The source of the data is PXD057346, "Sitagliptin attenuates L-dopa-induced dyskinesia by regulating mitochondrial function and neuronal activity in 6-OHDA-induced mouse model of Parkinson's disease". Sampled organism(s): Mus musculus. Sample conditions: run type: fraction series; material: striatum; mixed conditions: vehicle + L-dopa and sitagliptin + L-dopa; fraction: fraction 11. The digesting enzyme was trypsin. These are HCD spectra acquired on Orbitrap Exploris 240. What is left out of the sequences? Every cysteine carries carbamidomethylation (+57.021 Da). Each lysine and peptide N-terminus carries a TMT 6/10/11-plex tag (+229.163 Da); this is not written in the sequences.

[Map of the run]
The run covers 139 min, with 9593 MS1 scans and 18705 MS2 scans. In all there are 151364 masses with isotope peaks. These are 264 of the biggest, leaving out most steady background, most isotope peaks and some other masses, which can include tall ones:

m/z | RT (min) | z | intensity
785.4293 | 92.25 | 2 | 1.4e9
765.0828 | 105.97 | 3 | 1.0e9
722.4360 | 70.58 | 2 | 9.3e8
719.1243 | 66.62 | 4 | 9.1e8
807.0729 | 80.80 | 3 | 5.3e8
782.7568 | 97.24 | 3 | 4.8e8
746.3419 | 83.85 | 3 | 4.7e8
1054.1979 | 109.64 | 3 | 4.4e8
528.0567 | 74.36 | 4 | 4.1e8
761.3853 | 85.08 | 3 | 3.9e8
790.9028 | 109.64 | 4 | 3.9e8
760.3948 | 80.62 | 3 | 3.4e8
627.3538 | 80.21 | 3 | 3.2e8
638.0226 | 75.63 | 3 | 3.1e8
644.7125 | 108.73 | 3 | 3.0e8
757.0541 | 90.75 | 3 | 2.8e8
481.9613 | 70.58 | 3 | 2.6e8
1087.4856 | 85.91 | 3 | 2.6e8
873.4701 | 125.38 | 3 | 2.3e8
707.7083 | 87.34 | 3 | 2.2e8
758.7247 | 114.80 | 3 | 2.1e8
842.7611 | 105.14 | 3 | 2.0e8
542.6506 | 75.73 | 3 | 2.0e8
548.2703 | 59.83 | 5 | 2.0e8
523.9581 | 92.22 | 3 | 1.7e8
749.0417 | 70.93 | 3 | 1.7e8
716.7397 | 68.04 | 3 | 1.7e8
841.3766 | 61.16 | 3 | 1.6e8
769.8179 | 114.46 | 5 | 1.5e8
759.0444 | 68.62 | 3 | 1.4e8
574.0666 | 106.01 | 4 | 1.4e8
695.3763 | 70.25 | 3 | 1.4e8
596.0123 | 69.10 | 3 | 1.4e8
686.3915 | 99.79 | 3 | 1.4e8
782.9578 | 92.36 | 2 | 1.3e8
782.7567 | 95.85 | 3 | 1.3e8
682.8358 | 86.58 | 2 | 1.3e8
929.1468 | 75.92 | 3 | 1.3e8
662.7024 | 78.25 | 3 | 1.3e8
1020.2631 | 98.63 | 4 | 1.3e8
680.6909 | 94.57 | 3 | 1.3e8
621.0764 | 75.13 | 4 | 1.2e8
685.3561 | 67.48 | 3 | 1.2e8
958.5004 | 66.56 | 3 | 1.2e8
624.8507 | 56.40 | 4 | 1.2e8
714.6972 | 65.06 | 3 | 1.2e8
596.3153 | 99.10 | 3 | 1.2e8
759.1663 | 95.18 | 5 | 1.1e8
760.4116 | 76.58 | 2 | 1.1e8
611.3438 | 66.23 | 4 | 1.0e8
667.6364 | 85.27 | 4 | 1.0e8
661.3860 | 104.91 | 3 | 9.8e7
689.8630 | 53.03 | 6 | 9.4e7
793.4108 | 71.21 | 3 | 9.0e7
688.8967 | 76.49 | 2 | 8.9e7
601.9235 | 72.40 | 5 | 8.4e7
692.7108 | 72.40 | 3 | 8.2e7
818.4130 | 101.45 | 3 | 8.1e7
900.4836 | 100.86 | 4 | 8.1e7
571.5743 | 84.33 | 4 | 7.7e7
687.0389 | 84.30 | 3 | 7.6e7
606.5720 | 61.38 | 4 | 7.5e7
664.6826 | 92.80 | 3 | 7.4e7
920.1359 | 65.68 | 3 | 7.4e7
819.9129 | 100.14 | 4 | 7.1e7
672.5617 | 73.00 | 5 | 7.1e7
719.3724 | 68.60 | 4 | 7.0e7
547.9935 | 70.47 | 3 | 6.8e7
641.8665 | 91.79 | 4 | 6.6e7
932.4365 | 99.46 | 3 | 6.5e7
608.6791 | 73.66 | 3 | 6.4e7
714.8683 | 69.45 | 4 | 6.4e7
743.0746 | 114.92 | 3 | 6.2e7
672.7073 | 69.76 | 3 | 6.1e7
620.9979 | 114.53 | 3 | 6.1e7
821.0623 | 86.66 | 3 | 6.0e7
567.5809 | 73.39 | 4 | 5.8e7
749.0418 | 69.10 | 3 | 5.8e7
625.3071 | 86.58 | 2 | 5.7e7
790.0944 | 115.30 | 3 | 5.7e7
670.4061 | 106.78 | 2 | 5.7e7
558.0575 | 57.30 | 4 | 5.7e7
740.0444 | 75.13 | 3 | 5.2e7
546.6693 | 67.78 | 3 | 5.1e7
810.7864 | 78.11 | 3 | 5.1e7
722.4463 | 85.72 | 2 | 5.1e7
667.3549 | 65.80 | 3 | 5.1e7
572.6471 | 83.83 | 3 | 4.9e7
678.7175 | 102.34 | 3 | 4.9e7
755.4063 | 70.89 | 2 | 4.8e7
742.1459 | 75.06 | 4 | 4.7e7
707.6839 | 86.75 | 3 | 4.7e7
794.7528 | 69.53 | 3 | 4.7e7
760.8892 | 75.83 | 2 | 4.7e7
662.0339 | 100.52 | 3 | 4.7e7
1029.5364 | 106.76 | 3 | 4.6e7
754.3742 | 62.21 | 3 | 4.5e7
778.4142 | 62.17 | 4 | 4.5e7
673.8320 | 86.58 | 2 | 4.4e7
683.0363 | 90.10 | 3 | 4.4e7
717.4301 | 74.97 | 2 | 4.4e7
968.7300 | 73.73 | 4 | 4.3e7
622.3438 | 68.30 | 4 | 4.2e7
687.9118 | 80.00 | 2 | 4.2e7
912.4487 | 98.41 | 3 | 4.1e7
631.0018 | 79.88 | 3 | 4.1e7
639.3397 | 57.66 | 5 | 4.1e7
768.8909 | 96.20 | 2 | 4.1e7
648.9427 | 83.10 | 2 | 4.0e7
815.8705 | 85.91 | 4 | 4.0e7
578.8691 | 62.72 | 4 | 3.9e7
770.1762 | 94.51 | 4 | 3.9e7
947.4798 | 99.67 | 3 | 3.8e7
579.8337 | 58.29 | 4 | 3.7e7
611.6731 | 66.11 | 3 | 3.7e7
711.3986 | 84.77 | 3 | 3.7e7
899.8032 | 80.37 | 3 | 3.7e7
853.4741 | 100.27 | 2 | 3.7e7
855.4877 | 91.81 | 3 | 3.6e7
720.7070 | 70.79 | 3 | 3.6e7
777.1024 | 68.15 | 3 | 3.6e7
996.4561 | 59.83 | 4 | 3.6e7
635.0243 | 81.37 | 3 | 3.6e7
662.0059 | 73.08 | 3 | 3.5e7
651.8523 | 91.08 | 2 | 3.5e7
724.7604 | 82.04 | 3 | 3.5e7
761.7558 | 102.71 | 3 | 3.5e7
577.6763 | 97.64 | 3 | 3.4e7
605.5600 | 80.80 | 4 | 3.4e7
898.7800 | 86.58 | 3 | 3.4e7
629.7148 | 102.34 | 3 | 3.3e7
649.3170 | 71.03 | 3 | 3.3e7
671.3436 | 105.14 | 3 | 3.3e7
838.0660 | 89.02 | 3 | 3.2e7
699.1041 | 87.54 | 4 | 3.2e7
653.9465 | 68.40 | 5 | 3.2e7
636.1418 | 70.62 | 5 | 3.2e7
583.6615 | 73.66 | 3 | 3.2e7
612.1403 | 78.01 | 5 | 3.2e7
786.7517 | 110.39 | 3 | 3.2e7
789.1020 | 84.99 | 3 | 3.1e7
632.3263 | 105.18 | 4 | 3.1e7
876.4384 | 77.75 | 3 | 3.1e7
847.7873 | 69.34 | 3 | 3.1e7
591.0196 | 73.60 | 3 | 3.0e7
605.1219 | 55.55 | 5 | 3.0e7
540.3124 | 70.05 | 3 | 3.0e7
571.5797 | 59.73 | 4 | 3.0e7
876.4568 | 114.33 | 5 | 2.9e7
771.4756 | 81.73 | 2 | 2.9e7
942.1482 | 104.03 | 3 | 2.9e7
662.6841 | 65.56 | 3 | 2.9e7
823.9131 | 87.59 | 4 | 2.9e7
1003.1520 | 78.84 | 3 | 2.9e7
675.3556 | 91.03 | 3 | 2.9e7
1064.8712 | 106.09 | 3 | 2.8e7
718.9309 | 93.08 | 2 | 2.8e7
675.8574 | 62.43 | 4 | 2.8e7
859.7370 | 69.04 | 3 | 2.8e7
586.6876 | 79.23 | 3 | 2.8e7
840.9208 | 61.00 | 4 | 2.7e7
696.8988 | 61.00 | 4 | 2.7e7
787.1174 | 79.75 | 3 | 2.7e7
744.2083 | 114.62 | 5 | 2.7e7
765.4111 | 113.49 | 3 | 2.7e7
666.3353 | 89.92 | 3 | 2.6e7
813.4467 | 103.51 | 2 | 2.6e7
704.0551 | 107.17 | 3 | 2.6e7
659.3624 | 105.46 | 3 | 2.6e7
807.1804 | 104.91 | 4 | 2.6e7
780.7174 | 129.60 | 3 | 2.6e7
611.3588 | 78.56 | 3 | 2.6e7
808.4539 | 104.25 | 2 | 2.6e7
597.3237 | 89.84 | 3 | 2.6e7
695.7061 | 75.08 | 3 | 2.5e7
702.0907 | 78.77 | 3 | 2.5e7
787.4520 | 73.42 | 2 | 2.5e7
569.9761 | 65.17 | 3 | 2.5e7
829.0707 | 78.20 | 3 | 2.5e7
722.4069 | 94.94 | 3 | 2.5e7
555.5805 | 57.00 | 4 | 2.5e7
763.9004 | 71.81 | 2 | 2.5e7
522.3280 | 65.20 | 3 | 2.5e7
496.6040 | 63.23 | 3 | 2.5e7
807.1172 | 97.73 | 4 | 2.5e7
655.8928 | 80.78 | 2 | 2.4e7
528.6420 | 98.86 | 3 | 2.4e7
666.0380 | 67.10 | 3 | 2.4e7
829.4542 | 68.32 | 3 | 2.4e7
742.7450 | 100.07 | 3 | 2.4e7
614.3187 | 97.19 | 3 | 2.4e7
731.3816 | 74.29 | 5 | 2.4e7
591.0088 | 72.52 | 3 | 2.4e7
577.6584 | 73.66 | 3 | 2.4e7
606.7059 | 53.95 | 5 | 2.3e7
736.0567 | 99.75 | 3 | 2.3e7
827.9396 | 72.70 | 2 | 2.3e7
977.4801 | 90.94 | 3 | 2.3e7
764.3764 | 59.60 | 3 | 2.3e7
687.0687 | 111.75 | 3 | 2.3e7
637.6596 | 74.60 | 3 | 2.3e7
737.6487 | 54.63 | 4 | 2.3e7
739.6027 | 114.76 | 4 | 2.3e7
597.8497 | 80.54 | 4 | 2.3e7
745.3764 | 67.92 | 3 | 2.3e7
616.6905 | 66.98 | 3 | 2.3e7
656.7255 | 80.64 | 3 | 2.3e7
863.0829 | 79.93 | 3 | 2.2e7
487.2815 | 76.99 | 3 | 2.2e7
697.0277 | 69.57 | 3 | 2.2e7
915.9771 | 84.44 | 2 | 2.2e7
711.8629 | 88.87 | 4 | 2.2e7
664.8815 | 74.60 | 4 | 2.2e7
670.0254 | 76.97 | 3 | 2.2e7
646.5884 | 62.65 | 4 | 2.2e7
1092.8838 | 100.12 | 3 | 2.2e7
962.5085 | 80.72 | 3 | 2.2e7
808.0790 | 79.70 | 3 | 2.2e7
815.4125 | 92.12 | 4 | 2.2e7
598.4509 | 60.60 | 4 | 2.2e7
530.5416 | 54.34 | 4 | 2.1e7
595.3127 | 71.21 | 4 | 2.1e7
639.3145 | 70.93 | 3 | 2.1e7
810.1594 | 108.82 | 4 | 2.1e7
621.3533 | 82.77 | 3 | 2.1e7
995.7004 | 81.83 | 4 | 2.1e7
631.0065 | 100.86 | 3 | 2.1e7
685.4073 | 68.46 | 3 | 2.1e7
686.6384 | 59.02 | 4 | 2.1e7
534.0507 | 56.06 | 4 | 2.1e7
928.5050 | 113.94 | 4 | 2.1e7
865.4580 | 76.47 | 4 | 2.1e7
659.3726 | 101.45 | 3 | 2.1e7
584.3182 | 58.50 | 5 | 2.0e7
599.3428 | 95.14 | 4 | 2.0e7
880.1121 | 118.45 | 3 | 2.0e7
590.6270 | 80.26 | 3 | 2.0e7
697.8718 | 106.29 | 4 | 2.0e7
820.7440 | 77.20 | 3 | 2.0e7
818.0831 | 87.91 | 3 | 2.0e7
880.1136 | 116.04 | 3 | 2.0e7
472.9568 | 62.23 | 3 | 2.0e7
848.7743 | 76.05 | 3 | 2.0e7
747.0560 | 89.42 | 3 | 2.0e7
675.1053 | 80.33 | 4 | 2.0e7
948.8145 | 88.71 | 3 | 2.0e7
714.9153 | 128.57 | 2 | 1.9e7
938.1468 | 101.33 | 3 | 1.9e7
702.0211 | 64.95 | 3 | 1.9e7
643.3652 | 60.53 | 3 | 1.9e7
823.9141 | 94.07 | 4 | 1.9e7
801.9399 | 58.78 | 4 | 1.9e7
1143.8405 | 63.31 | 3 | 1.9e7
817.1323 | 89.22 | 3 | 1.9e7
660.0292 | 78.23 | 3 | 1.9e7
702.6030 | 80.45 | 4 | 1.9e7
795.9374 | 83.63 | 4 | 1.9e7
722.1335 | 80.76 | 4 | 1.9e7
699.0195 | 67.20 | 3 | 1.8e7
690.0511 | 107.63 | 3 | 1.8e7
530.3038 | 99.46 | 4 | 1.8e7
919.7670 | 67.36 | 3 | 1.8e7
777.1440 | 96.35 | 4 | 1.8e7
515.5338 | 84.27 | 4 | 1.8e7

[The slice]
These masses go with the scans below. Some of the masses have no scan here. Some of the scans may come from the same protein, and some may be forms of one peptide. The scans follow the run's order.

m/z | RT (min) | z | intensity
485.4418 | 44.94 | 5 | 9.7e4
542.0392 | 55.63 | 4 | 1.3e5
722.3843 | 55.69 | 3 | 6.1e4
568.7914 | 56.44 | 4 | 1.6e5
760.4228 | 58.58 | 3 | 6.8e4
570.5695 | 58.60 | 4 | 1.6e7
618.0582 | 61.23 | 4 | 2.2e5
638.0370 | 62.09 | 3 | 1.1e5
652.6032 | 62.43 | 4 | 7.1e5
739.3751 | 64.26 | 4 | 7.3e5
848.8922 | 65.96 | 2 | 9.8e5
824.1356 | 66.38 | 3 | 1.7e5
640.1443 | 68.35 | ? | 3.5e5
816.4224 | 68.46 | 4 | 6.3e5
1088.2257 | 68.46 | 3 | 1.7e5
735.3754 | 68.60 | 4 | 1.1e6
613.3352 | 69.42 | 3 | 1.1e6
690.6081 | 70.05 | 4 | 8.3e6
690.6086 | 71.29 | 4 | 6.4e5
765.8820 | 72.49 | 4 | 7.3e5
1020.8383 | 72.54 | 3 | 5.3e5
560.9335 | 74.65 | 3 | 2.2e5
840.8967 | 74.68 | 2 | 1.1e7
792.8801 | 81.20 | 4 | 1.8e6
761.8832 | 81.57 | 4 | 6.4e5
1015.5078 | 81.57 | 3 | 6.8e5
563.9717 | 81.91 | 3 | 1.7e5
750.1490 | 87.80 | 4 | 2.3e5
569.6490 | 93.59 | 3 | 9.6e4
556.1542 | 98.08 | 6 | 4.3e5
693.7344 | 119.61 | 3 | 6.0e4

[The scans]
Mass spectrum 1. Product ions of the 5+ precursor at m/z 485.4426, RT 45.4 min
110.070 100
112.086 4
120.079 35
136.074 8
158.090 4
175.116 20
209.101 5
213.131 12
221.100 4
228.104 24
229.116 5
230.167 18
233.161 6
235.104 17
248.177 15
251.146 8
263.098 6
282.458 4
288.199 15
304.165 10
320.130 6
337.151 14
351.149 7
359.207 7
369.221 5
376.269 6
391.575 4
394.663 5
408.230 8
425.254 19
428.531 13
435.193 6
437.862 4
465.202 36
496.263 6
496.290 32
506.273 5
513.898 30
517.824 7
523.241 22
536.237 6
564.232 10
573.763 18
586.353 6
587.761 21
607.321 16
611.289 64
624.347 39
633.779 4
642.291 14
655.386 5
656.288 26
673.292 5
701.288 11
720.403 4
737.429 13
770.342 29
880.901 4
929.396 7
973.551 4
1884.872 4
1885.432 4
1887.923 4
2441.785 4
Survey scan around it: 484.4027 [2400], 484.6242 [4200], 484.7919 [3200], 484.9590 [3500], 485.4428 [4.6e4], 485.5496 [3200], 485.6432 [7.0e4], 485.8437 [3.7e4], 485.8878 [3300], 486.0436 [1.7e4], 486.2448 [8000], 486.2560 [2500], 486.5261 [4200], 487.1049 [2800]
Call: EHDYRDEHLDFIQAHLR [99%]
Annotation: 110.070 is H immonium | 611.289 is b3 | 624.347 is y5 | 120.079 is F immonium | 496.290 is y4 | 513.898 is b10^3 | 770.342 is b10^2 | 656.288 is b8^2 | 523.241 is b6^2 | 587.761 is b7^2 | 175.116 is y1 | 425.254 is y3 | 230.167 is intact tag | 235.104 is internal DF-28 | 607.321 is y5-17 | 288.199 is y2 | 737.429 is y6 | 213.131 is y3^2 | 304.165 is y5-17^2 | 564.232 is internal YRDE | 136.074 is Y immonium | 408.230 is y3-17 | 251.146 is internal HL | 359.207 is b1 | 496.263 is b2 | 263.098 is internal DF | 435.193 is internal DYR | 229.116 is internal LD | 209.101 is internal AH | 369.221 is y6^2 | 720.403 is y6-17 | 158.090 is y1-17 | 437.862 is b8^3 | 112.086 is R-17 immonium

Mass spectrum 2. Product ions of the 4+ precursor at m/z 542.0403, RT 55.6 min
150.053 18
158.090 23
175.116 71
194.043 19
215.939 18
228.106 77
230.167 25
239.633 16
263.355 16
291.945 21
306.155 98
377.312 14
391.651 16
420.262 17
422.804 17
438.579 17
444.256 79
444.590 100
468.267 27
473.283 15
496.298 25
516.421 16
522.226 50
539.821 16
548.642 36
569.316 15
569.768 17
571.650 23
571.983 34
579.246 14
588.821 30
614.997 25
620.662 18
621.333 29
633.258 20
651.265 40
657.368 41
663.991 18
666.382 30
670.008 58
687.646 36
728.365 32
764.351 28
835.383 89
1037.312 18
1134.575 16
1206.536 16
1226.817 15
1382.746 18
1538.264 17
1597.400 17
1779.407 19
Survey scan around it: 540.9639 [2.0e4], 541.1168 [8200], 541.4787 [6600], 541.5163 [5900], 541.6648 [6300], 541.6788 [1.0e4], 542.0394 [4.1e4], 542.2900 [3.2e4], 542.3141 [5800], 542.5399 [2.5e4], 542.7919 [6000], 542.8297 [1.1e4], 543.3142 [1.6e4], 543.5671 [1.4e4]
Call: TREELKDALESEMR [90%]
Annotation: 444.590 is b7^3 13C | 306.155 is y2 | 835.383 is y7 | 444.256 is b7^3 | 175.116 is y1 | 522.226 is y4 | 657.368 is b7-17^2 | 651.265 is y5 | 548.642 is b10^3 | 728.365 is b4-17 | 764.351 is y6 | 230.167 is intact tag | 158.090 is y1-17 | 633.258 is y5-18 | 620.662 is b12^3

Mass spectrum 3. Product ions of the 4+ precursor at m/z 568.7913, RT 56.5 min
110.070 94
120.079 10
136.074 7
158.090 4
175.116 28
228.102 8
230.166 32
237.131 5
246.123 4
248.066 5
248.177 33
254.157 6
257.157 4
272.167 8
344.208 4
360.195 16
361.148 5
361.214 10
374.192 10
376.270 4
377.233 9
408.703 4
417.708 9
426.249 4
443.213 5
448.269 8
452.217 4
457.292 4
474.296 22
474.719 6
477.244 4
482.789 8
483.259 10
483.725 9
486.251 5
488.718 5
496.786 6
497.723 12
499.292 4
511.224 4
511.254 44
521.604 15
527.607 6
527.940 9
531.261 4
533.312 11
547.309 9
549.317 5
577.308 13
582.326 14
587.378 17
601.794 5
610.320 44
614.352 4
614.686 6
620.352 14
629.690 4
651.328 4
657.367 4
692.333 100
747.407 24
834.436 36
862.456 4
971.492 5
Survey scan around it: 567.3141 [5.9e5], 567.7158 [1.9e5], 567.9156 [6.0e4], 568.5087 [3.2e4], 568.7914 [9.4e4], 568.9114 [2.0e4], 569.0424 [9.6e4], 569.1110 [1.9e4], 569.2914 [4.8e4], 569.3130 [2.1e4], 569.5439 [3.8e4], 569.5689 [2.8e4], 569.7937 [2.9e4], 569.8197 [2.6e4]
Call: FAEDPRQEVHSCLLSVR [99%]
Annotation: 692.333 is b4 | 110.070 is H immonium | 610.320 is internal PRQEV | 511.254 is internal PRQE | 834.436 is y7 | 230.166 is intact tag | 175.116 is y1 | 747.407 is y6 | 474.296 is y4 | 587.378 is y5 | 577.308 is b3 | 120.079 is F immonium | 361.214 is y3 | 527.940 is y13^3 13C | 377.233 is b1 | 448.269 is b2 | 527.607 is y13^3 | 254.157 is internal PR | 361.148 is internal SCL | 971.492 is y8 | 486.251 is y8^2 | 601.794 is b8^2 | 237.131 is internal VH | 248.066 is internal SC | 549.317 is a3 | 158.090 is y1-17 | 257.157 is y2-17 | 651.328 is b9^2 | 477.244 is y8-18^2

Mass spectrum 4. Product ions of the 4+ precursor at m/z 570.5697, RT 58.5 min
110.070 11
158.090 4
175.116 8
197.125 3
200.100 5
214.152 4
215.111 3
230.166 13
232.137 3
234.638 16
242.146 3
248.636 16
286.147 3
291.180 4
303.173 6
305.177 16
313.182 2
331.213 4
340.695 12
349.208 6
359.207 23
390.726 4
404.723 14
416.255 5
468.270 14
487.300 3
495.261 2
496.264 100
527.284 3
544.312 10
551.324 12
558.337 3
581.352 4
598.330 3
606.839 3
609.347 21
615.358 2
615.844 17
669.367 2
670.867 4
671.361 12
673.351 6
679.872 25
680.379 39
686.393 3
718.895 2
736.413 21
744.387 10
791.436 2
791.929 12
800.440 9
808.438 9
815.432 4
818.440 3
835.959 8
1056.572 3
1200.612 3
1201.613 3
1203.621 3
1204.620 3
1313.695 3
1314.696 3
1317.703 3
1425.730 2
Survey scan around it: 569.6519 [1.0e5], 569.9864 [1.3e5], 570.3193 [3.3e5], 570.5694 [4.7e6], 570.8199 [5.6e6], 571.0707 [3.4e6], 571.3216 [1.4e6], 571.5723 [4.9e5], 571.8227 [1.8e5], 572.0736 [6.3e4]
Call: EHLAQLQEKAEQIAGR [99%]
Annotation: 496.264 is b2 | 680.379 is b4 | 679.872 is y10^2 | 359.207 is b1 | 736.413 is y11^2 | 609.347 is b3 | 615.844 is y9^2 | 305.177 is b3^2 | 248.636 is b2^2 | 404.723 is b5^2 | 468.270 is a2 | 230.166 is intact tag | 671.361 is y10-17^2 | 340.695 is b4^2 | 551.324 is y8^2 | 791.929 is y12-17^2 | 110.070 is H immonium | 544.312 is y5 | 744.387 is y7 | 800.440 is y12^2 | 808.438 is b5 | 835.959 is y13^2 | 175.116 is y1 | 673.351 is y6 | 303.173 is y3 | 416.255 is y4 | 200.100 is internal AQ | 581.352 is a3 | 158.090 is y1-17 | 670.867 is y10-18^2 | 214.152 is internal QL-28 | 331.213 is a1 | 606.839 is y9-18^2 | 242.146 is internal QL | 527.284 is y5-17 | 686.393 is internal QEKA | 286.147 is y3-17 | 215.111 is y2-17 | 232.137 is y2 | 487.300 is internal EK | 558.337 is internal EKA | 615.358 is internal QEK | 313.182 is internal LAQ | 791.436 is y12-18^2

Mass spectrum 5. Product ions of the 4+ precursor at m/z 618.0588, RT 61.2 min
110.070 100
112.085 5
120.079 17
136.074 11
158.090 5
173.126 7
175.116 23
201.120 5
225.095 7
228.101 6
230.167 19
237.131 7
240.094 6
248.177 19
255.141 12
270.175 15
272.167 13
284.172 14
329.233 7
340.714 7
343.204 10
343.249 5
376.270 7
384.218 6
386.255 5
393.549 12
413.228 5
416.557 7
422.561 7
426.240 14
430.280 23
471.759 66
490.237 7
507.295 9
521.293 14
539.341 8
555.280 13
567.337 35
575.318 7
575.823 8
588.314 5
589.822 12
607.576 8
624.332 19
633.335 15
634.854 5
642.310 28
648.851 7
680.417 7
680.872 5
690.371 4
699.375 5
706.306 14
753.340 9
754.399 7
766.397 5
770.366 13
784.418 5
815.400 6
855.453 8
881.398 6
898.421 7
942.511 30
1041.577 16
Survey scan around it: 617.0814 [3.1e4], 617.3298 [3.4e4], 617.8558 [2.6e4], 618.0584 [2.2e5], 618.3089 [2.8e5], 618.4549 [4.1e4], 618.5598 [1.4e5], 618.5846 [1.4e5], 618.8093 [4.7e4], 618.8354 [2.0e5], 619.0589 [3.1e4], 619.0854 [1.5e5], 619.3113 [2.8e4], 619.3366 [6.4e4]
Call: VTHLFDVHSLEQQSEM[Oxidation]APR [99%]
Annotation: 110.070 is H immonium | 471.759 is b6^2 | 567.337 is b3 | 942.511 is b6 | 642.310 is y6-64 | 175.116 is y1 | 430.280 is b2 | 230.167 is intact tag | 624.332 is b9-18^2 | 120.079 is F immonium | 1041.577 is b7 | 633.335 is b9^2 | 426.240 is y4-64 | 284.172 is b3^2 | 521.293 is b7^2 | 706.306 is y6 | 770.366 is y7-64 | 555.280 is y5-64 | 272.167 is y2 | 589.822 is b8^2 | 393.549 is b8^3 | 255.141 is y2-17 | 343.204 is y3 | 539.341 is a3 | 422.561 is b9^3 | 329.233 is b1 | 490.237 is y4 | 680.417 is b4 | 237.131 is internal VH | 754.399 is b11^2 | 225.095 is internal HS | 898.421 is y8-64 | 173.126 is internal SL-28 | 340.714 is b4^2 | 201.120 is internal SL | 158.090 is y1-17 | 680.872 is b10-18^2 | 112.085 is R-17 immonium

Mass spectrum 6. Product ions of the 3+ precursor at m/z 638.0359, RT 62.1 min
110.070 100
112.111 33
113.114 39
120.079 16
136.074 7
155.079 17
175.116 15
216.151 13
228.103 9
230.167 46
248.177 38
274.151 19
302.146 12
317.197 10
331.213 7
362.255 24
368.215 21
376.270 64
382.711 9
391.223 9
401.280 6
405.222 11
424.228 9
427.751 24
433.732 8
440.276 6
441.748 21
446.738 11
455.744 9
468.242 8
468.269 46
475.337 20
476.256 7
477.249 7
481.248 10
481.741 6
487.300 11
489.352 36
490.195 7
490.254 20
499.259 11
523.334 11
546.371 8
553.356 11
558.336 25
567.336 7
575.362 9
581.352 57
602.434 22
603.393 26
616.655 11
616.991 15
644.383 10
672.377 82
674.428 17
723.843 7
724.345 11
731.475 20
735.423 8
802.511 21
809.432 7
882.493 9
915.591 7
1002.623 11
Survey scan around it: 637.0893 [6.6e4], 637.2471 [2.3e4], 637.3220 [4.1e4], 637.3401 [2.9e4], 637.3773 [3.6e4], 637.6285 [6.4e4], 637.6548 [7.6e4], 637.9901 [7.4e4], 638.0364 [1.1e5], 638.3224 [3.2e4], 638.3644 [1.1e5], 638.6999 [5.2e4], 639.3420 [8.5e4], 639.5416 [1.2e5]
Call: GSLANHTSIAELIK [99%]
Annotation: 110.070 is H immonium | 672.377 is b5 | 376.270 is y1 | 230.167 is intact tag | 489.352 is y2 | 558.336 is b4 | 602.434 is y3 | 802.511 is y5 | 490.254 is b8-18^2 | 731.475 is y4 | 405.222 is b6^2 | 499.259 is b8^2 | 1002.623 is y7 | 446.738 is b7-18^2 | 487.300 is b3 | 644.383 is a5 | 455.744 is b7^2 | 809.432 is b6 | 915.591 is y6

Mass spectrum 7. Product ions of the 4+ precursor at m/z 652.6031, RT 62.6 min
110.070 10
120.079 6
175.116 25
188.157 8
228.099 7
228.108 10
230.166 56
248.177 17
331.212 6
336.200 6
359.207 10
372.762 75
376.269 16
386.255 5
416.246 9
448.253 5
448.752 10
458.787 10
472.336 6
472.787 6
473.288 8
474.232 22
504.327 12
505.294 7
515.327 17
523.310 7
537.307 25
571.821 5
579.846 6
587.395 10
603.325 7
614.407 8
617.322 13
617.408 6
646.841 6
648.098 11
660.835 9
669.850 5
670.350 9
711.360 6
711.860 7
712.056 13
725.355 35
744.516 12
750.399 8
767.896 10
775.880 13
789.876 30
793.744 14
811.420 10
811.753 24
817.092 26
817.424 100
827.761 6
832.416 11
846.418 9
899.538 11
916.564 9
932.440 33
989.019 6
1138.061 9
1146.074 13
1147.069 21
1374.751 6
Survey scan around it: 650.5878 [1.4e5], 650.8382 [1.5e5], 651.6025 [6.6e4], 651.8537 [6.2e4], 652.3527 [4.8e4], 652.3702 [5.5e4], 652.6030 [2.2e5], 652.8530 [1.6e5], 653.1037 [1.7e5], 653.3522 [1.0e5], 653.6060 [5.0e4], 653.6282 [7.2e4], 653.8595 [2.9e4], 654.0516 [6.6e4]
Call: unassigned

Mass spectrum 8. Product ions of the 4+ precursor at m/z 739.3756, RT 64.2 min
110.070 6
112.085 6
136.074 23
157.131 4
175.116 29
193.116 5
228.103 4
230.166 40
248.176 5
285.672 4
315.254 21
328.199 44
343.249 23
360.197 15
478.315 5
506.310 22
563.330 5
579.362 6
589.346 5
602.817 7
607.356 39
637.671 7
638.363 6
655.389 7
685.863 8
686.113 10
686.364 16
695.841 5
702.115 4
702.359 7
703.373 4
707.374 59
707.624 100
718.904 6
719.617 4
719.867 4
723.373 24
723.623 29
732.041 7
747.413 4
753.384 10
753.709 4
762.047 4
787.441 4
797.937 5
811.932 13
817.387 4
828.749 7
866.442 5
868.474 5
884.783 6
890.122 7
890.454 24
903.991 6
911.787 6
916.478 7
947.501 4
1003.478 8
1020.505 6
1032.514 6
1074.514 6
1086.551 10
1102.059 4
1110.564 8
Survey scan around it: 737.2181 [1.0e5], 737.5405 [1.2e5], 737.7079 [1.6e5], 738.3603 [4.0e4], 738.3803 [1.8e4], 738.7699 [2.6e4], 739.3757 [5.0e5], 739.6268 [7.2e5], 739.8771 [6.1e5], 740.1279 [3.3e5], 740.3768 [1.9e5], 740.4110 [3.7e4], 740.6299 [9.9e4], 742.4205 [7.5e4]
Call: IYTPM[Oxidation]EYKGELASYDM[Oxidation]QLRR [90%]
Annotation: 328.199 is y5-64^2 | 230.166 is intact tag | 607.356 is b3 | 723.623 is parent-64^4 13C | 175.116 is y1 | 723.373 is parent-64^4 | 343.249 is b1 | 136.074 is Y immonium | 506.310 is b2 | 315.254 is a1 | 360.197 is y5^2 | 655.389 is y5-64 | 916.478 is b6-64 | 702.359 is y5-17 | 579.362 is a3 | 1020.505 is y8-64 | 112.085 is R-17 immonium | 589.346 is b3-18 | 478.315 is a2 | 787.441 is b5-64 | 817.387 is y6-17

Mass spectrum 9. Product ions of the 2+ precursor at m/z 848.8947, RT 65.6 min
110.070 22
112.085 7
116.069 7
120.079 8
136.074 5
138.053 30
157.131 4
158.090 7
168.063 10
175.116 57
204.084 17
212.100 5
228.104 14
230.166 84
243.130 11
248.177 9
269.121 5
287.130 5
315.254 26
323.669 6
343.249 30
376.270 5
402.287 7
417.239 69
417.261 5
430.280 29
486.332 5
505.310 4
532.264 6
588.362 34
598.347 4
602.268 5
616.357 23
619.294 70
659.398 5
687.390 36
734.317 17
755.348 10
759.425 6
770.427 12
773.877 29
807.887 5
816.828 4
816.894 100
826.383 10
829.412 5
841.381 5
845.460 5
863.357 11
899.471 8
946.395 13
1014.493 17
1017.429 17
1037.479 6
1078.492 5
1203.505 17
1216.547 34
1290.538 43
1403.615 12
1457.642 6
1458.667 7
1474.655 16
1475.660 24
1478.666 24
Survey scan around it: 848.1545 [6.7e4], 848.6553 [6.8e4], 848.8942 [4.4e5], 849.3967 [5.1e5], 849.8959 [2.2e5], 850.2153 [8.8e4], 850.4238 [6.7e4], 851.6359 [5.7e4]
Call: ISWAM[Oxidation]EDSDLER [99%]
Annotation: 816.894 is parent-64^2 | 230.166 is intact tag | 619.294 is y5 | 417.239 is y3 | 175.116 is y1 | 1290.538 is y11-64 | 687.390 is b4 | 1216.547 is b9-64 | 588.362 is a3 | 343.249 is b1 | 430.280 is b2 | 315.254 is a1 | 616.357 is b3 | 1017.429 is y9-64 | 1203.505 is y10-64 | 1014.493 is b7-64 | 734.317 is y6 | 946.395 is y8-64 | 770.427 is b5-64 | 863.357 is y7 | 899.471 is b6-64 | 402.287 is a2 | 1458.667 is b11-64 | 158.090 is y1-17 | 112.085 is R-17 immonium | 532.264 is y4 | 602.268 is y5-17 | 659.398 is a4 | 287.130 is y2-17 | 1078.492 is b7 | 598.347 is b3-18

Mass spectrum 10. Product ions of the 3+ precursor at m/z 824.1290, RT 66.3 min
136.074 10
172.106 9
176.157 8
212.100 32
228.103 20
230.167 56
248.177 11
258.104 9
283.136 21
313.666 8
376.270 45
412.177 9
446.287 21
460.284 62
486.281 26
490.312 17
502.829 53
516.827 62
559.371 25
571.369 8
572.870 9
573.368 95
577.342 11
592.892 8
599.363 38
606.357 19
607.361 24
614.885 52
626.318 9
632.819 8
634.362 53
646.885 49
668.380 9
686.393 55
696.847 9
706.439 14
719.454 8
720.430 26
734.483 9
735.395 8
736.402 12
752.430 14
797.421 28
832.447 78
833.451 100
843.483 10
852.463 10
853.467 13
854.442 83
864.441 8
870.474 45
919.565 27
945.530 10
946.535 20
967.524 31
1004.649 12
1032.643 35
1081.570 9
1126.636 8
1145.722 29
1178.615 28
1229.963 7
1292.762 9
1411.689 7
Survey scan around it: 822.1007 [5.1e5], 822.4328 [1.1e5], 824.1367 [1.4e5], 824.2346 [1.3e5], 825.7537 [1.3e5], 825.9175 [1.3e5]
Call: FKGQILM[Oxidation]PNIGYGSNK [99%]
Annotation: 573.368 is b6^2 | 854.442 is y6 | 460.284 is b4^2 | 516.827 is b5^2 | 230.167 is intact tag | 634.362 is y4 | 646.885 is b7^2 | 376.270 is y1 | 1032.643 is b5 | 212.100 is internal PN | 967.524 is y7 | 1145.722 is b6 | 797.421 is y5 | 1178.615 is y9 | 919.565 is b4 | 490.312 is y2 | 752.430 is b9^2 | 1004.649 is a5 | 577.342 is y3 | 136.074 is Y immonium | 734.483 is b2 | 1292.762 is b7 | 1081.570 is y8
Likely interfering peptide: QQLSPSPGQEAGILPETEK/3 at m/z 823.11, with 486.281 is b2 | 599.363 is b3 | 606.357 is y3 | 686.393 is b4 | 735.395 is y4 | 832.447 is y5 | 870.474 is b6 | 945.530 is y6

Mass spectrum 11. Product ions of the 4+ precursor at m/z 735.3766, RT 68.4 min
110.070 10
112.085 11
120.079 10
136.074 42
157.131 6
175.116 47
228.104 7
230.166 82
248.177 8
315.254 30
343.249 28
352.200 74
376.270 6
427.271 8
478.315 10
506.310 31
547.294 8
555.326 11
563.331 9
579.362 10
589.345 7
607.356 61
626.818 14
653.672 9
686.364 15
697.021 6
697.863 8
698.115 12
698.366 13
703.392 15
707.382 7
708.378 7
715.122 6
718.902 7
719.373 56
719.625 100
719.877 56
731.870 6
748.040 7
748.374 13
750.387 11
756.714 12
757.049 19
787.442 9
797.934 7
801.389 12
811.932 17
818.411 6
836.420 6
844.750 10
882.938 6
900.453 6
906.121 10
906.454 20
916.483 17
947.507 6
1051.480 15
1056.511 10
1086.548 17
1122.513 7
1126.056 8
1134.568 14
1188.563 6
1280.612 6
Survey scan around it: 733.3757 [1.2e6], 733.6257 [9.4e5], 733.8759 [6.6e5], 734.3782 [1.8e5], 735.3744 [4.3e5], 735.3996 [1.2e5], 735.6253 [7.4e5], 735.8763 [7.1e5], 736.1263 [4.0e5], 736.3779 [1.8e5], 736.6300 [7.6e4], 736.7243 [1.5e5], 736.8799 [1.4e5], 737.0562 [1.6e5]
Relative to scan 8, this peptide measures about 16.00 Da lighter. Recurring here: that scan's b1, b2, b3 and y1. Moved by the same mass, divided by the ion's charge: scan 8's y5^2 to 352.200.
Call: IYTPM[Oxidation]EYKGELASYDMQLRR [90%]
Annotation: 719.625 is parent-64^4 13C | 230.166 is intact tag | 352.200 is y5^2 | 607.356 is b3 | 719.877 is parent-64^4 13C2 | 719.373 is parent-64^4 | 175.116 is y1 | 136.074 is Y immonium | 506.310 is b2 | 315.254 is a1 | 343.249 is b1 | 916.483 is b6-64 | 686.364 is y5-17 | 1051.480 is y8-17 | 703.392 is y5 | 626.818 is y10^2 | 801.389 is y6-17 | 555.326 is y4-17 | 112.085 is R-17 immonium | 579.362 is a3 | 478.315 is a2 | 653.672 is y14^3 | 787.442 is b5-64 | 427.271 is y3-17 | 589.345 is b3-18 | 707.382 is internal EYKG | 1122.513 is y9-17 | 818.411 is y6

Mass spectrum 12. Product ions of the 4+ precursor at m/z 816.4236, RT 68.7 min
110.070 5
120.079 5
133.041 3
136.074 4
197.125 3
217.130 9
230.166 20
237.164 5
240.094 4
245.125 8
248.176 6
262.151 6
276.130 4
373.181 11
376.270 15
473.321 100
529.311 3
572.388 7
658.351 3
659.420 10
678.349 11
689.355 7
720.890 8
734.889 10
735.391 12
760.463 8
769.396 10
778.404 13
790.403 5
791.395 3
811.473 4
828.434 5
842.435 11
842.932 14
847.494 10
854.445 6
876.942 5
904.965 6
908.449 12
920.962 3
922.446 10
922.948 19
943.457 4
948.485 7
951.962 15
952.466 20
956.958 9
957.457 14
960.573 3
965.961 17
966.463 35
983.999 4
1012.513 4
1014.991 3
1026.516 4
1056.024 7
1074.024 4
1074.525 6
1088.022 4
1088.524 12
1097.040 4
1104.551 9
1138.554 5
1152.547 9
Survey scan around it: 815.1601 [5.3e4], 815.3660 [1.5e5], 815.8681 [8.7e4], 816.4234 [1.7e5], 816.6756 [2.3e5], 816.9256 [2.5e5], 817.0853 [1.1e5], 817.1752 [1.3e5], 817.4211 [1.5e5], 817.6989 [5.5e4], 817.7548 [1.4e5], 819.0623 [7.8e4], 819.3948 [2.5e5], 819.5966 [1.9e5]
Call: TASAETPRPSQLSQCSPFQLSTSVPK [99%]
Annotation: 473.321 is y2 | 966.463 is b16^2 13C | 230.166 is intact tag | 922.948 is b15^2 13C | 965.961 is b16^2 | 376.270 is y1 | 842.932 is b14^2 13C | 957.457 is b16-17^2 | 778.404 is b13^2 | 735.391 is b12^2 13C | 842.435 is b14^2 | 678.349 is b11^2 | 373.181 is internal PFQ | 734.889 is b12^2 | 769.396 is b13-18^2 | 659.420 is y4 | 847.494 is y6 | 922.446 is b15^2 | 956.958 is b16-18^2 | 217.130 is internal PF-28 | 245.125 is internal PF | 760.463 is y5 | 572.388 is y3 | 689.355 is b5 | 120.079 is F immonium | 237.164 is y2^2 | 790.403 is b6 | 1088.022 is b18^2 | 1026.516 is b8-17 | 276.130 is internal FQ | 960.573 is y7 | 133.041 is C(cam) immonium | 197.125 is internal VP

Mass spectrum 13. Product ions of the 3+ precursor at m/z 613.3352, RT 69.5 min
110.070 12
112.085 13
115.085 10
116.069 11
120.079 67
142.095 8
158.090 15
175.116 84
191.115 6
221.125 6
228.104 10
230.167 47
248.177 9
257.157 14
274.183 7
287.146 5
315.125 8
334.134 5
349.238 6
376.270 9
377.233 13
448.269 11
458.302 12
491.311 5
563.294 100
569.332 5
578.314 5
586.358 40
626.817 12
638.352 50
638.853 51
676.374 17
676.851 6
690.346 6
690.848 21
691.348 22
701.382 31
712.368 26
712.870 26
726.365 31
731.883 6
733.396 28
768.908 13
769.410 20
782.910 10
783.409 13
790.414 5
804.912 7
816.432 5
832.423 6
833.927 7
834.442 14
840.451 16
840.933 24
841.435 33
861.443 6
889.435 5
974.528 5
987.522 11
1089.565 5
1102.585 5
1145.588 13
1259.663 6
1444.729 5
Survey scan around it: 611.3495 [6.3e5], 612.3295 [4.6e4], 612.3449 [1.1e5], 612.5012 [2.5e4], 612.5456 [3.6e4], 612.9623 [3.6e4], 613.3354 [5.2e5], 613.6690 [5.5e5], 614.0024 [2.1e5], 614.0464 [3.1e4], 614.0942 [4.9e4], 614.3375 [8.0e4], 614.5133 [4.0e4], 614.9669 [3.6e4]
Call: FADLGTFRDQAIVR [99%]
Annotation: 563.294 is b3 | 175.116 is y1 | 120.079 is F immonium | 638.853 is y11^2 13C | 638.352 is y11^2 | 230.167 is intact tag | 586.358 is y5 | 701.382 is y6 | 726.365 is b11^2 | 733.396 is b5 | 691.348 is b10^2 13C | 690.848 is b10^2 | 676.374 is b4 | 840.451 is y7-17 | 158.090 is y1-17 | 257.157 is y2-17 | 834.442 is b6 | 377.233 is b1 | 783.409 is b12^2 13C | 1145.588 is y10-17 | 112.085 is R-17 immonium | 626.817 is b9^2 | 458.302 is y4 | 448.269 is b2 | 987.522 is y8-17 | 782.910 is b12^2 | 315.125 is internal DQA | 274.183 is y2 | 349.238 is a1 | 569.332 is y5-17 | 816.432 is b6-18 | 1444.729 is y13-17

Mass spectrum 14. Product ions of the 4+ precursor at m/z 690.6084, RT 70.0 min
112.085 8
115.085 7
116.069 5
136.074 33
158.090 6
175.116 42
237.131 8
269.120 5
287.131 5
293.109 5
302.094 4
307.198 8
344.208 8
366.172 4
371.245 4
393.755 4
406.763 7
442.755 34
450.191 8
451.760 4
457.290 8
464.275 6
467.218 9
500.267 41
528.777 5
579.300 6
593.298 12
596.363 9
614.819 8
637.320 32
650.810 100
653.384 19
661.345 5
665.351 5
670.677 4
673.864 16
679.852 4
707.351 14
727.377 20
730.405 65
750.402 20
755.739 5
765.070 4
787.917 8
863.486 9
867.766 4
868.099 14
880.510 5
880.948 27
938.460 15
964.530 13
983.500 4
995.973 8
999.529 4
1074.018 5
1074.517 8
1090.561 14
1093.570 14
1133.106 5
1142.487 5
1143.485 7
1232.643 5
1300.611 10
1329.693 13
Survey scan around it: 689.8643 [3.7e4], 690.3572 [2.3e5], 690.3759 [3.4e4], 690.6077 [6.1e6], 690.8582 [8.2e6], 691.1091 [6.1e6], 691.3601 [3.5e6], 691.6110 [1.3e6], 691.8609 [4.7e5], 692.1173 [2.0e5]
Call: NLRGVDDGEDIPRETLIGIYER [99%]
Annotation: 650.810 is b10^2 | 730.405 is y12^2 | 175.116 is y1 | 500.267 is b7^2 | 442.755 is b6^2 | 136.074 is Y immonium | 637.320 is y5 | 880.948 is y15^2 | 750.402 is y6 | 727.377 is b18^3 | 653.384 is b4-17 | 673.864 is y11^2 | 938.460 is y16^2 | 707.351 is b11^2 | 1093.570 is y9 | 1090.561 is b18^2 | 964.530 is y8 | 1329.693 is y11-17 | 593.298 is b9^2 | 1300.611 is b10 | 863.486 is y7 | 596.363 is b3-17 | 467.218 is y3 | 344.208 is b1 | 112.085 is R-17 immonium | 1074.517 is y19^2 13C | 457.290 is b2 | 787.917 is y13^2 | 307.198 is b3^2 | 995.973 is y17^2 | 450.191 is y3-17 | 158.090 is y1-17 | 293.109 is internal YE | 665.351 is y11-17^2 | 528.777 is b8^2 | 1074.018 is y19^2 | 287.131 is y2-17 | 1232.643 is y10-17 | 670.677 is b16^3 | 765.070 is b19^3 | 999.529 is b7 | 302.094 is internal DGE

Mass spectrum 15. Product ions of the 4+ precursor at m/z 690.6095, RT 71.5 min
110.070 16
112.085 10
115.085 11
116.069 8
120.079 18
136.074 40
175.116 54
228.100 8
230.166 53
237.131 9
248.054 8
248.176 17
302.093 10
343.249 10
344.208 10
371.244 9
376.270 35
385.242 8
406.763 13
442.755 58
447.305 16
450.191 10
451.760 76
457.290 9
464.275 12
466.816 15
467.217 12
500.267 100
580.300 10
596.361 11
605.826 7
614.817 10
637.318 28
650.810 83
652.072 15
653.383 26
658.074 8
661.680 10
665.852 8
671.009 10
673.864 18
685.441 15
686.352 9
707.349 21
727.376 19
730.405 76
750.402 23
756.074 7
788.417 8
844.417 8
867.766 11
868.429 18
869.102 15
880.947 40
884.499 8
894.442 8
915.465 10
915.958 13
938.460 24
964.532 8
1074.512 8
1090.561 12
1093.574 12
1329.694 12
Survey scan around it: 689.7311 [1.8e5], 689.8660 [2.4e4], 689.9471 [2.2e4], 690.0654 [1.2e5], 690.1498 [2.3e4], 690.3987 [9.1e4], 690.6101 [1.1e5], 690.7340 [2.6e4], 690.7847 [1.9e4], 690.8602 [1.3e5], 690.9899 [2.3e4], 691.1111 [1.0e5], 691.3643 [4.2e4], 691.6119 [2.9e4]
The same precursor as scan 14. The peaks in common include that scan's y5, y6, y8, y9, y11^2, y12^2, y15^2 and y16^2.
Call: NLRGVDDGEDIPRETLIGIYER [99%]
Annotation: 500.267 is b7^2 | 650.810 is b10^2 | 730.405 is y12^2 | 442.755 is b6^2 | 175.116 is y1 | 230.166 is intact tag | 136.074 is Y immonium | 880.947 is y15^2 | 637.318 is y5 | 653.383 is b4-17 | 938.460 is y16^2 | 750.402 is y6 | 707.349 is b11^2 | 727.376 is b18^3 | 673.864 is y11^2 | 1093.574 is y9 | 467.217 is y3 | 1329.694 is y11-17 | 1090.561 is b18^2 | 596.361 is b3-17 | 344.208 is b1 | 580.300 is y4 | 450.191 is y3-17 | 112.085 is R-17 immonium | 302.093 is internal DGE | 457.290 is b2 | 686.352 is parent-17^4 | 385.242 is b5^2 | 964.532 is y8 | 884.499 is b6

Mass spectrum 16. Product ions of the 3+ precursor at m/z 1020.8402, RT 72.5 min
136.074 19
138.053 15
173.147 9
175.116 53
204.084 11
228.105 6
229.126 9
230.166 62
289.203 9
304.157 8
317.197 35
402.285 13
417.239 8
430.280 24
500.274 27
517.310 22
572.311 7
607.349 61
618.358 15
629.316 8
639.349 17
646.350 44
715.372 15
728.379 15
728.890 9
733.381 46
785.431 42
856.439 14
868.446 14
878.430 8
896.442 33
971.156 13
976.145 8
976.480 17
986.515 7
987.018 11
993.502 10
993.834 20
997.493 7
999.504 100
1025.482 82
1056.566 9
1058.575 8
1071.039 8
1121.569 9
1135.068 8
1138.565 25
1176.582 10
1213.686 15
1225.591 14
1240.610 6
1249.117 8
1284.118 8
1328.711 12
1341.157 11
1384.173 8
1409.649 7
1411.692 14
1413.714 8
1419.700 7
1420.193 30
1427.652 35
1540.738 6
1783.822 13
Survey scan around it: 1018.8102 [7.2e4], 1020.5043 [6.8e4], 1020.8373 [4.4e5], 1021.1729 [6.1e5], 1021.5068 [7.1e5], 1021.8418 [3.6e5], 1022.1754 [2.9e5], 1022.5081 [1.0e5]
Call: SLSESYELSSDLQDKQVEM[Oxidation]LER [99%]
Annotation: 999.504 is parent-64^3 | 1025.482 is b7 | 230.166 is intact tag | 607.349 is y8-64^2 | 175.116 is y1 | 733.381 is b5 | 646.350 is b4 | 1427.652 is b11 | 317.197 is b1 | 896.442 is b6 | 500.274 is y4-64 | 1138.565 is b8 | 430.280 is b2 | 517.310 is b3 | 136.074 is Y immonium | 639.349 is y8^2 | 1213.686 is y8-64 | 728.379 is y6-64 | 618.358 is a4 | 715.372 is b5-18 | 868.446 is a6 | 1225.591 is b9 | 856.439 is y7-64 | 1783.822 is b14 | 402.285 is a2 | 1328.711 is y9-64 | 289.203 is a1 | 629.316 is y5-64 | 1135.068 is b16^2 | 417.239 is y3 | 1071.039 is b15^2 | 1249.117 is b18^2 | 304.157 is y2 | 878.430 is b6-18 | 997.493 is a7 | 1409.649 is b11-18 | 1540.738 is b12 | 1240.610 is b18-17^2

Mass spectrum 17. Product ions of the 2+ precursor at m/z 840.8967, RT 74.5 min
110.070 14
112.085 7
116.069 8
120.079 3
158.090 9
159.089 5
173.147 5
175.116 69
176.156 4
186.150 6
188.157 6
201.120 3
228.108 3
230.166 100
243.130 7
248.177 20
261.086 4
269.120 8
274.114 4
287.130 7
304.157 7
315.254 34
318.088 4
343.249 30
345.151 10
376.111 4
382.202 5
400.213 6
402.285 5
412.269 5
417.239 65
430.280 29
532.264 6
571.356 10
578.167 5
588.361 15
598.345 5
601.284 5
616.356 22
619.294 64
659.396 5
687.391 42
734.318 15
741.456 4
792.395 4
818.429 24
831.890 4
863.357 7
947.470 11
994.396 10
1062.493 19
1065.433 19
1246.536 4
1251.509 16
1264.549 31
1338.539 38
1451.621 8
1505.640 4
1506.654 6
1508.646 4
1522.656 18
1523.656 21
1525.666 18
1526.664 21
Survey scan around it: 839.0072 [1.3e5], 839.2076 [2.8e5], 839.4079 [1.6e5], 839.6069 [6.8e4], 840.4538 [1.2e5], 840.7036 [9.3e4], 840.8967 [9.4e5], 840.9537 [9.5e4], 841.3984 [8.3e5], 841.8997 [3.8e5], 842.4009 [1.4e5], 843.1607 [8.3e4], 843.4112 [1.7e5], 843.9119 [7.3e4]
Against scan 9, this peptide measures about 16.00 Da lighter. Recurring here: that scan's b3, b4, y1, y3, y4, y5, y6 and y7. Moved by the same mass: that scan's b7 to 1062.493.
Call: ISWAMEDSDLER [99%]
Annotation: 230.166 is intact tag | 175.116 is y1 | 417.239 is y3 | 619.294 is y5 | 687.391 is b4 | 1338.539 is y11 | 315.254 is a1 | 1264.549 is b9 | 343.249 is b1 | 430.280 is b2 | 818.429 is b5 | 616.356 is b3 | 1062.493 is b7 | 1065.433 is y9 | 1251.509 is y10 | 588.361 is a3 | 734.318 is y6 | 947.470 is b6 | 345.151 is internal SWA | 994.396 is y8 | 158.090 is y1-17 | 304.157 is y2 | 112.085 is R-17 immonium | 863.357 is y7 | 243.130 is internal LE | 287.130 is y2-17 | 400.213 is y3-17 | 532.264 is y4 | 601.284 is y5-18 | 412.269 is b2-18 | 659.396 is a4 | 159.089 is W immonium | 402.285 is a2 | 598.345 is b3-18 | 318.088 is internal DSD | 1246.536 is b9-18 | 261.086 is internal ME | 274.114 is internal SW | 831.890 is parent-18^2 | 376.111 is internal MED

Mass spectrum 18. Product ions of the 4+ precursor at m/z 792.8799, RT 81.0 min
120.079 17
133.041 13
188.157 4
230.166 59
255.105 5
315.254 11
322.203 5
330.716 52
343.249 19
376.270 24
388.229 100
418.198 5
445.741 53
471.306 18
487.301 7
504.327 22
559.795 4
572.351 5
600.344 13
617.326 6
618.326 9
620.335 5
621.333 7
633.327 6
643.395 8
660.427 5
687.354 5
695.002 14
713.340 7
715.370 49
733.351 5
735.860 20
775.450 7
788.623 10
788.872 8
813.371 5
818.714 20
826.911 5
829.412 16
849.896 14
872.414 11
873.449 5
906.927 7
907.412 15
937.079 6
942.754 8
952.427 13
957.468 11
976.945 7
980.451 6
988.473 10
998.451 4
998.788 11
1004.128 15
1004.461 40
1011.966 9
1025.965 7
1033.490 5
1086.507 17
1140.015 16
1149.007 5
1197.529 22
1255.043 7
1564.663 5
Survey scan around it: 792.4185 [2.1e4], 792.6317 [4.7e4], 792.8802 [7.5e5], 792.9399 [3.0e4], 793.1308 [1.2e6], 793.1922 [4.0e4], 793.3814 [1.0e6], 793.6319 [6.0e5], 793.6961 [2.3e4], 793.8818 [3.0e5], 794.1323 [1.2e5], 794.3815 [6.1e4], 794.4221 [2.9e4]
Call: LQEDNQELRDLCCFLDDDRQK [99%]
Annotation: 388.229 is y4^2 | 230.166 is intact tag | 445.741 is y5^2 | 330.716 is y3^2 | 715.370 is b4 | 376.270 is y1 | 504.327 is y2 | 1197.529 is b17^2 | 735.860 is b10^2 | 818.714 is y17^3 | 343.249 is b1 | 471.306 is b2 | 1086.507 is b7 | 120.079 is F immonium | 829.412 is b5 | 1140.015 is b16^2 | 907.412 is y12^2 | 695.002 is y14^3 | 849.896 is y11^2 | 600.344 is b3 | 952.427 is b13^2 | 133.041 is C(cam) immonium | 957.468 is b6 | 315.254 is a1 | 872.414 is b12^2 | 788.623 is parent-17^4 | 988.473 is y6-17 | 788.872 is parent-17^4 13C | 643.395 is y3-17 | 942.754 is y20^3 | 1025.965 is b14^2 | 713.340 is y9^2 | 487.301 is y2-17 | 976.945 is y13-17^2 | 1255.043 is b18^2 | 775.450 is y4 | 633.327 is y8^2 | 572.351 is a3 | 1033.490 is y14-17^2 | 873.449 is y5-17 | 322.203 is y3-17^2 | 660.427 is y3 | 559.795 is y7^2

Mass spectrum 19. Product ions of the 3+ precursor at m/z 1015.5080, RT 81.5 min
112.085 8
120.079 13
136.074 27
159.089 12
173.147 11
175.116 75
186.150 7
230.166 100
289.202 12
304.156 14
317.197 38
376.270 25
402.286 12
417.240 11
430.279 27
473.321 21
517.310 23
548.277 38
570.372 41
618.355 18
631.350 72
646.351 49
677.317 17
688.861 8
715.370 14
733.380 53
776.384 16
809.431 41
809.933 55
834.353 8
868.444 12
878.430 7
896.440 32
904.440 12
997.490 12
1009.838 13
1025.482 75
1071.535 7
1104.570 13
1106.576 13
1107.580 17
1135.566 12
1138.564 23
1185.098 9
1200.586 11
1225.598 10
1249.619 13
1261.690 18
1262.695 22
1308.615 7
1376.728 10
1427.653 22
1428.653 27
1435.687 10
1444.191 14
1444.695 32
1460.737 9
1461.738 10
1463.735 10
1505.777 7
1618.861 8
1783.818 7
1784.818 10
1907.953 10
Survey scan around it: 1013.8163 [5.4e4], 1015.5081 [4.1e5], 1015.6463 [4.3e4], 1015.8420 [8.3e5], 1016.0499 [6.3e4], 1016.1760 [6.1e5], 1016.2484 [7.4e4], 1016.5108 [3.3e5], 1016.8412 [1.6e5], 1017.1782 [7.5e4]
Against scan 16, the neutral mass is about 16.00 Da lighter. The peaks in common include that scan's b7, b8, b9, b11, b14, y1, y2 and y3. Moved by the same mass, divided by the ion's charge: scan 16's y8^2 to 631.350.
Call: SLSESYELSSDLQDKQVEMLER [99%]
Annotation: 230.166 is intact tag | 1025.482 is b7 | 175.116 is y1 | 631.350 is y8^2 | 809.933 is y11^2 13C | 733.380 is b5 | 646.351 is b4 | 809.431 is y11^2 | 548.277 is y4 | 317.197 is b1 | 896.440 is b6 | 136.074 is Y immonium | 430.279 is b2 | 1428.653 is b11 13C | 1138.564 is b8 | 517.310 is b3 | 1427.653 is b11 | 1262.695 is y8 13C | 618.355 is a4 | 1261.690 is y8 | 677.317 is y5 | 776.384 is y6 | 304.156 is y2 | 715.370 is b5-18 | 1009.838 is parent-17^3 | 402.286 is a2 | 289.202 is a1 | 868.444 is a6 | 904.440 is y7 | 997.490 is a7 | 417.240 is y3 | 1225.598 is b9 | 1435.687 is b21^2 | 1784.818 is b14 13C | 1376.728 is y9 | 688.861 is y9^2 | 112.085 is R-17 immonium | 878.430 is b6-18 | 1783.818 is b14

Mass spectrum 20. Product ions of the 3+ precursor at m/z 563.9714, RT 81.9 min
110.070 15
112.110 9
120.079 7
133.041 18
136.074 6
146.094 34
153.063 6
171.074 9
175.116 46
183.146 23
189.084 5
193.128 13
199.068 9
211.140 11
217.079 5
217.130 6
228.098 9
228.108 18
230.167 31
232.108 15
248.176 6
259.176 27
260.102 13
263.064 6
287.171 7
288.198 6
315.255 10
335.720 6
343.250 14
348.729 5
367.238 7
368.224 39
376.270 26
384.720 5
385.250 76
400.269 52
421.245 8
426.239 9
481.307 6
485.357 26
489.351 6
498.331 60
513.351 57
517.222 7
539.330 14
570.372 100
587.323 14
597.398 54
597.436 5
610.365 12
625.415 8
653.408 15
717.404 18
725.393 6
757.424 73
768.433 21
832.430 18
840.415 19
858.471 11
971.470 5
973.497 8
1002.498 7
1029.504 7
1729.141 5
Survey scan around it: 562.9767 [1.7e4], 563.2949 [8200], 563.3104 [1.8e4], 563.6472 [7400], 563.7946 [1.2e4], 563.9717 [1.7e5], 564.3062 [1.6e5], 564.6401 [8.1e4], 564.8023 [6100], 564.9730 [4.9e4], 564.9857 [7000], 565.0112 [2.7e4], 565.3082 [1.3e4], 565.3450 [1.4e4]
Call: LGIGM[Oxidation]DTCVIPLR [99%]
Annotation: 570.372 is b4 | 385.250 is y3 | 757.424 is y6 | 498.331 is y4 | 513.351 is b3 | 597.398 is y5 | 400.269 is b2 | 175.116 is y1 | 368.224 is y3-17 | 230.167 is intact tag | 485.357 is a3 | 183.146 is internal IP-28 | 768.433 is b6-64 | 717.404 is b5 | 832.430 is b6 | 133.041 is C(cam) immonium | 653.408 is b5-64 | 232.108 is internal CV-28 | 343.250 is b1 | 260.102 is internal CV | 193.128 is y3^2 | 211.140 is internal IP | 858.471 is y7 | 315.255 is a1 | 199.068 is internal DT-18 | 973.497 is y8 | 1029.504 is b8-64 | 367.238 is y3-18 | 288.198 is y2 | 481.307 is y4-17 | 263.064 is internal M[Oxidation]D | 217.079 is internal DT | 189.084 is internal DT-28

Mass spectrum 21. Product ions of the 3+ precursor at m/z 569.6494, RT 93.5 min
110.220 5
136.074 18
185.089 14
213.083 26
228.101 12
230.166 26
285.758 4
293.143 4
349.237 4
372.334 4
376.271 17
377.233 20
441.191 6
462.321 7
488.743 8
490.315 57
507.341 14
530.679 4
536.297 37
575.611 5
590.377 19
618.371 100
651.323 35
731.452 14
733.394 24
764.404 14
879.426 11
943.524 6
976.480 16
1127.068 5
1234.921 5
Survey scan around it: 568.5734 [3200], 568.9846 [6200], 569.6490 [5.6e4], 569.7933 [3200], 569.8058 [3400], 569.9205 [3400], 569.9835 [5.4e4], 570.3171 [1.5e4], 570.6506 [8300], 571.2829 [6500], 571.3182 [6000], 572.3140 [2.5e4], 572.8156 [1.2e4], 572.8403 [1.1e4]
Call: FLQIPDIDCK [99%]
Annotation: 618.371 is b3 | 490.315 is b2 | 536.297 is y2 | 651.323 is y3 | 213.083 is internal PD | 230.166 is intact tag | 377.233 is b1 | 590.377 is a3 | 376.271 is y1 | 976.480 is y6 | 764.404 is y4 | 185.089 is internal PD-28 | 731.452 is b4 | 879.426 is y5 | 488.743 is y6^2 | 462.321 is a2 | 441.191 is internal PDID | 943.524 is b6 | 349.237 is a1

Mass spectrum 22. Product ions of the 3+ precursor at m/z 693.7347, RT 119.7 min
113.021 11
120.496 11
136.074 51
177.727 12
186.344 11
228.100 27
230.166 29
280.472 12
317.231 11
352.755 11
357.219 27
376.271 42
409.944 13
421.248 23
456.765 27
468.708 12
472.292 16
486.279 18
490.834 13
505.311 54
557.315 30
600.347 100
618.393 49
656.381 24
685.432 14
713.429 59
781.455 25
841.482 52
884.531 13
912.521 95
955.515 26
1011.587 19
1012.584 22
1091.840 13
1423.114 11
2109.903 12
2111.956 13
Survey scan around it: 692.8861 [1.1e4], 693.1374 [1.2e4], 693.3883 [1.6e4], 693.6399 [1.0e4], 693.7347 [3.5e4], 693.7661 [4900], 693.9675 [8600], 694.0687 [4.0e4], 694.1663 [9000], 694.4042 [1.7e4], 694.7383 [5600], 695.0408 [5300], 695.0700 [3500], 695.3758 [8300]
Call: LEQLQAVLSSYLEK [99%]
Annotation: 600.347 is b3 | 912.521 is b6 | 713.429 is b4 | 505.311 is y2 | 841.482 is b5 | 136.074 is Y immonium | 618.393 is y3 | 376.271 is y1 | 230.166 is intact tag | 955.515 is y6 | 781.455 is y4 | 1012.584 is b7 13C | 1011.587 is b7 | 472.292 is b2 | 685.432 is a4 | 884.531 is a6

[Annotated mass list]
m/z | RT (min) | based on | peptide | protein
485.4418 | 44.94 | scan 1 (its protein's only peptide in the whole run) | EHDYRDEHLDFIQAHLR | Dync1li2 (rests on one peptide)
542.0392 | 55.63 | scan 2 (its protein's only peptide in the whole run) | TREELKDALESEMR | Dnajc13 (rests on one peptide)
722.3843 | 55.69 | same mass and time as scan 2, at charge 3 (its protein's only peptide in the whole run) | TREELKDALESEMR | Dnajc13 (rests on one peptide)
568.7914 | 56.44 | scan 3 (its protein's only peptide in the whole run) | FAEDPRQEVHSCLLSVR | Cmip (rests on one peptide)
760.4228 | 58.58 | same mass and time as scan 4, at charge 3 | EHLAQLQEKAEQIAGR | Phyhip
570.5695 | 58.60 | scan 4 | EHLAQLQEKAEQIAGR | Phyhip
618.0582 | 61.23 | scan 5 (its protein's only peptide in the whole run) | VTHLFDVHSLEQQSEM[Oxidation]APR | Usp30 (rests on one peptide)
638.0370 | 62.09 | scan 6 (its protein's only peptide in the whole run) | GSLANHTSIAELIK | Vps33a (rests on one peptide)
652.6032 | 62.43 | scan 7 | no label | -
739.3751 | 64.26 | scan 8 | IYTPM[Oxidation]EYKGELASYDM[Oxidation]QLRR | Idh3b
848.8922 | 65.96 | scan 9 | ISWAM[Oxidation]EDSDLER | Phyhip
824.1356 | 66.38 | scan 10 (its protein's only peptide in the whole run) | FKGQILM[Oxidation]PNIGYGSNK | Rpl32 (rests on one peptide)
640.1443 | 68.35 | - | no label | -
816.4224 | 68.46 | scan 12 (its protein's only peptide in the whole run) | TASAETPRPSQLSQCSPFQLSTSVPK | Sipa1l3 (rests on one peptide)
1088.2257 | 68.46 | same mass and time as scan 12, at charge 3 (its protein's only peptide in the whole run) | TASAETPRPSQLSQCSPFQLSTSVPK | Sipa1l3 (rests on one peptide)
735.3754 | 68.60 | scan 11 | IYTPM[Oxidation]EYKGELASYDMQLRR | Idh3b
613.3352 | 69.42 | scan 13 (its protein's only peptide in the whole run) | FADLGTFRDQAIVR | Cdh22 (rests on one peptide)
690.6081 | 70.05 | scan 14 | NLRGVDDGEDIPRETLIGIYER | Iqsec1
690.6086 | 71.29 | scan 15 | NLRGVDDGEDIPRETLIGIYER | Iqsec1
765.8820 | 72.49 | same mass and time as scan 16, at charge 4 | SLSESYELSSDLQDKQVEM[Oxidation]LER | Iqsec1
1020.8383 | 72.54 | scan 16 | SLSESYELSSDLQDKQVEM[Oxidation]LER | Iqsec1
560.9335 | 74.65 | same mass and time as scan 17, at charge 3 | ISWAMEDSDLER | Phyhip
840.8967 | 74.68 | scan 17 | ISWAMEDSDLER | Phyhip
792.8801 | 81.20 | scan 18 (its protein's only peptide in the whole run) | LQEDNQELRDLCCFLDDDRQK | Ccdc85a (rests on one peptide)
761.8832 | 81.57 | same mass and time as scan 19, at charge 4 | SLSESYELSSDLQDKQVEMLER | Iqsec1
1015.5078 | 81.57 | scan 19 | SLSESYELSSDLQDKQVEMLER | Iqsec1
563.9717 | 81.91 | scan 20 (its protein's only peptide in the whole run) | LGIGM[Oxidation]DTCVIPLR | Sephs1 (rests on one peptide)
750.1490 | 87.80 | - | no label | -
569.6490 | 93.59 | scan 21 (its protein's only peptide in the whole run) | FLQIPDIDCK | B3galt5 (rests on one peptide)
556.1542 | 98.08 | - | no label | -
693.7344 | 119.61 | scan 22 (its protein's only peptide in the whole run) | LEQLQAVLSSYLEK | Wdr18 (rests on one peptide)

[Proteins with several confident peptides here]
- Scans 4, 9 and 17: 2 peptides of Phytanoyl-CoA hydroxylase-interacting protein (Phyhip, Q8K0S0). These scans cover residues 22-33 and 118-133 of its 330 residues.
- Scans 14, 15, 16 and 19: 2 peptides of IQ motif and SEC7 domain-containing protein 1 (Iqsec1, Q8R0S2). These scans cover residues 104-125 and 683-704 of its 961 residues.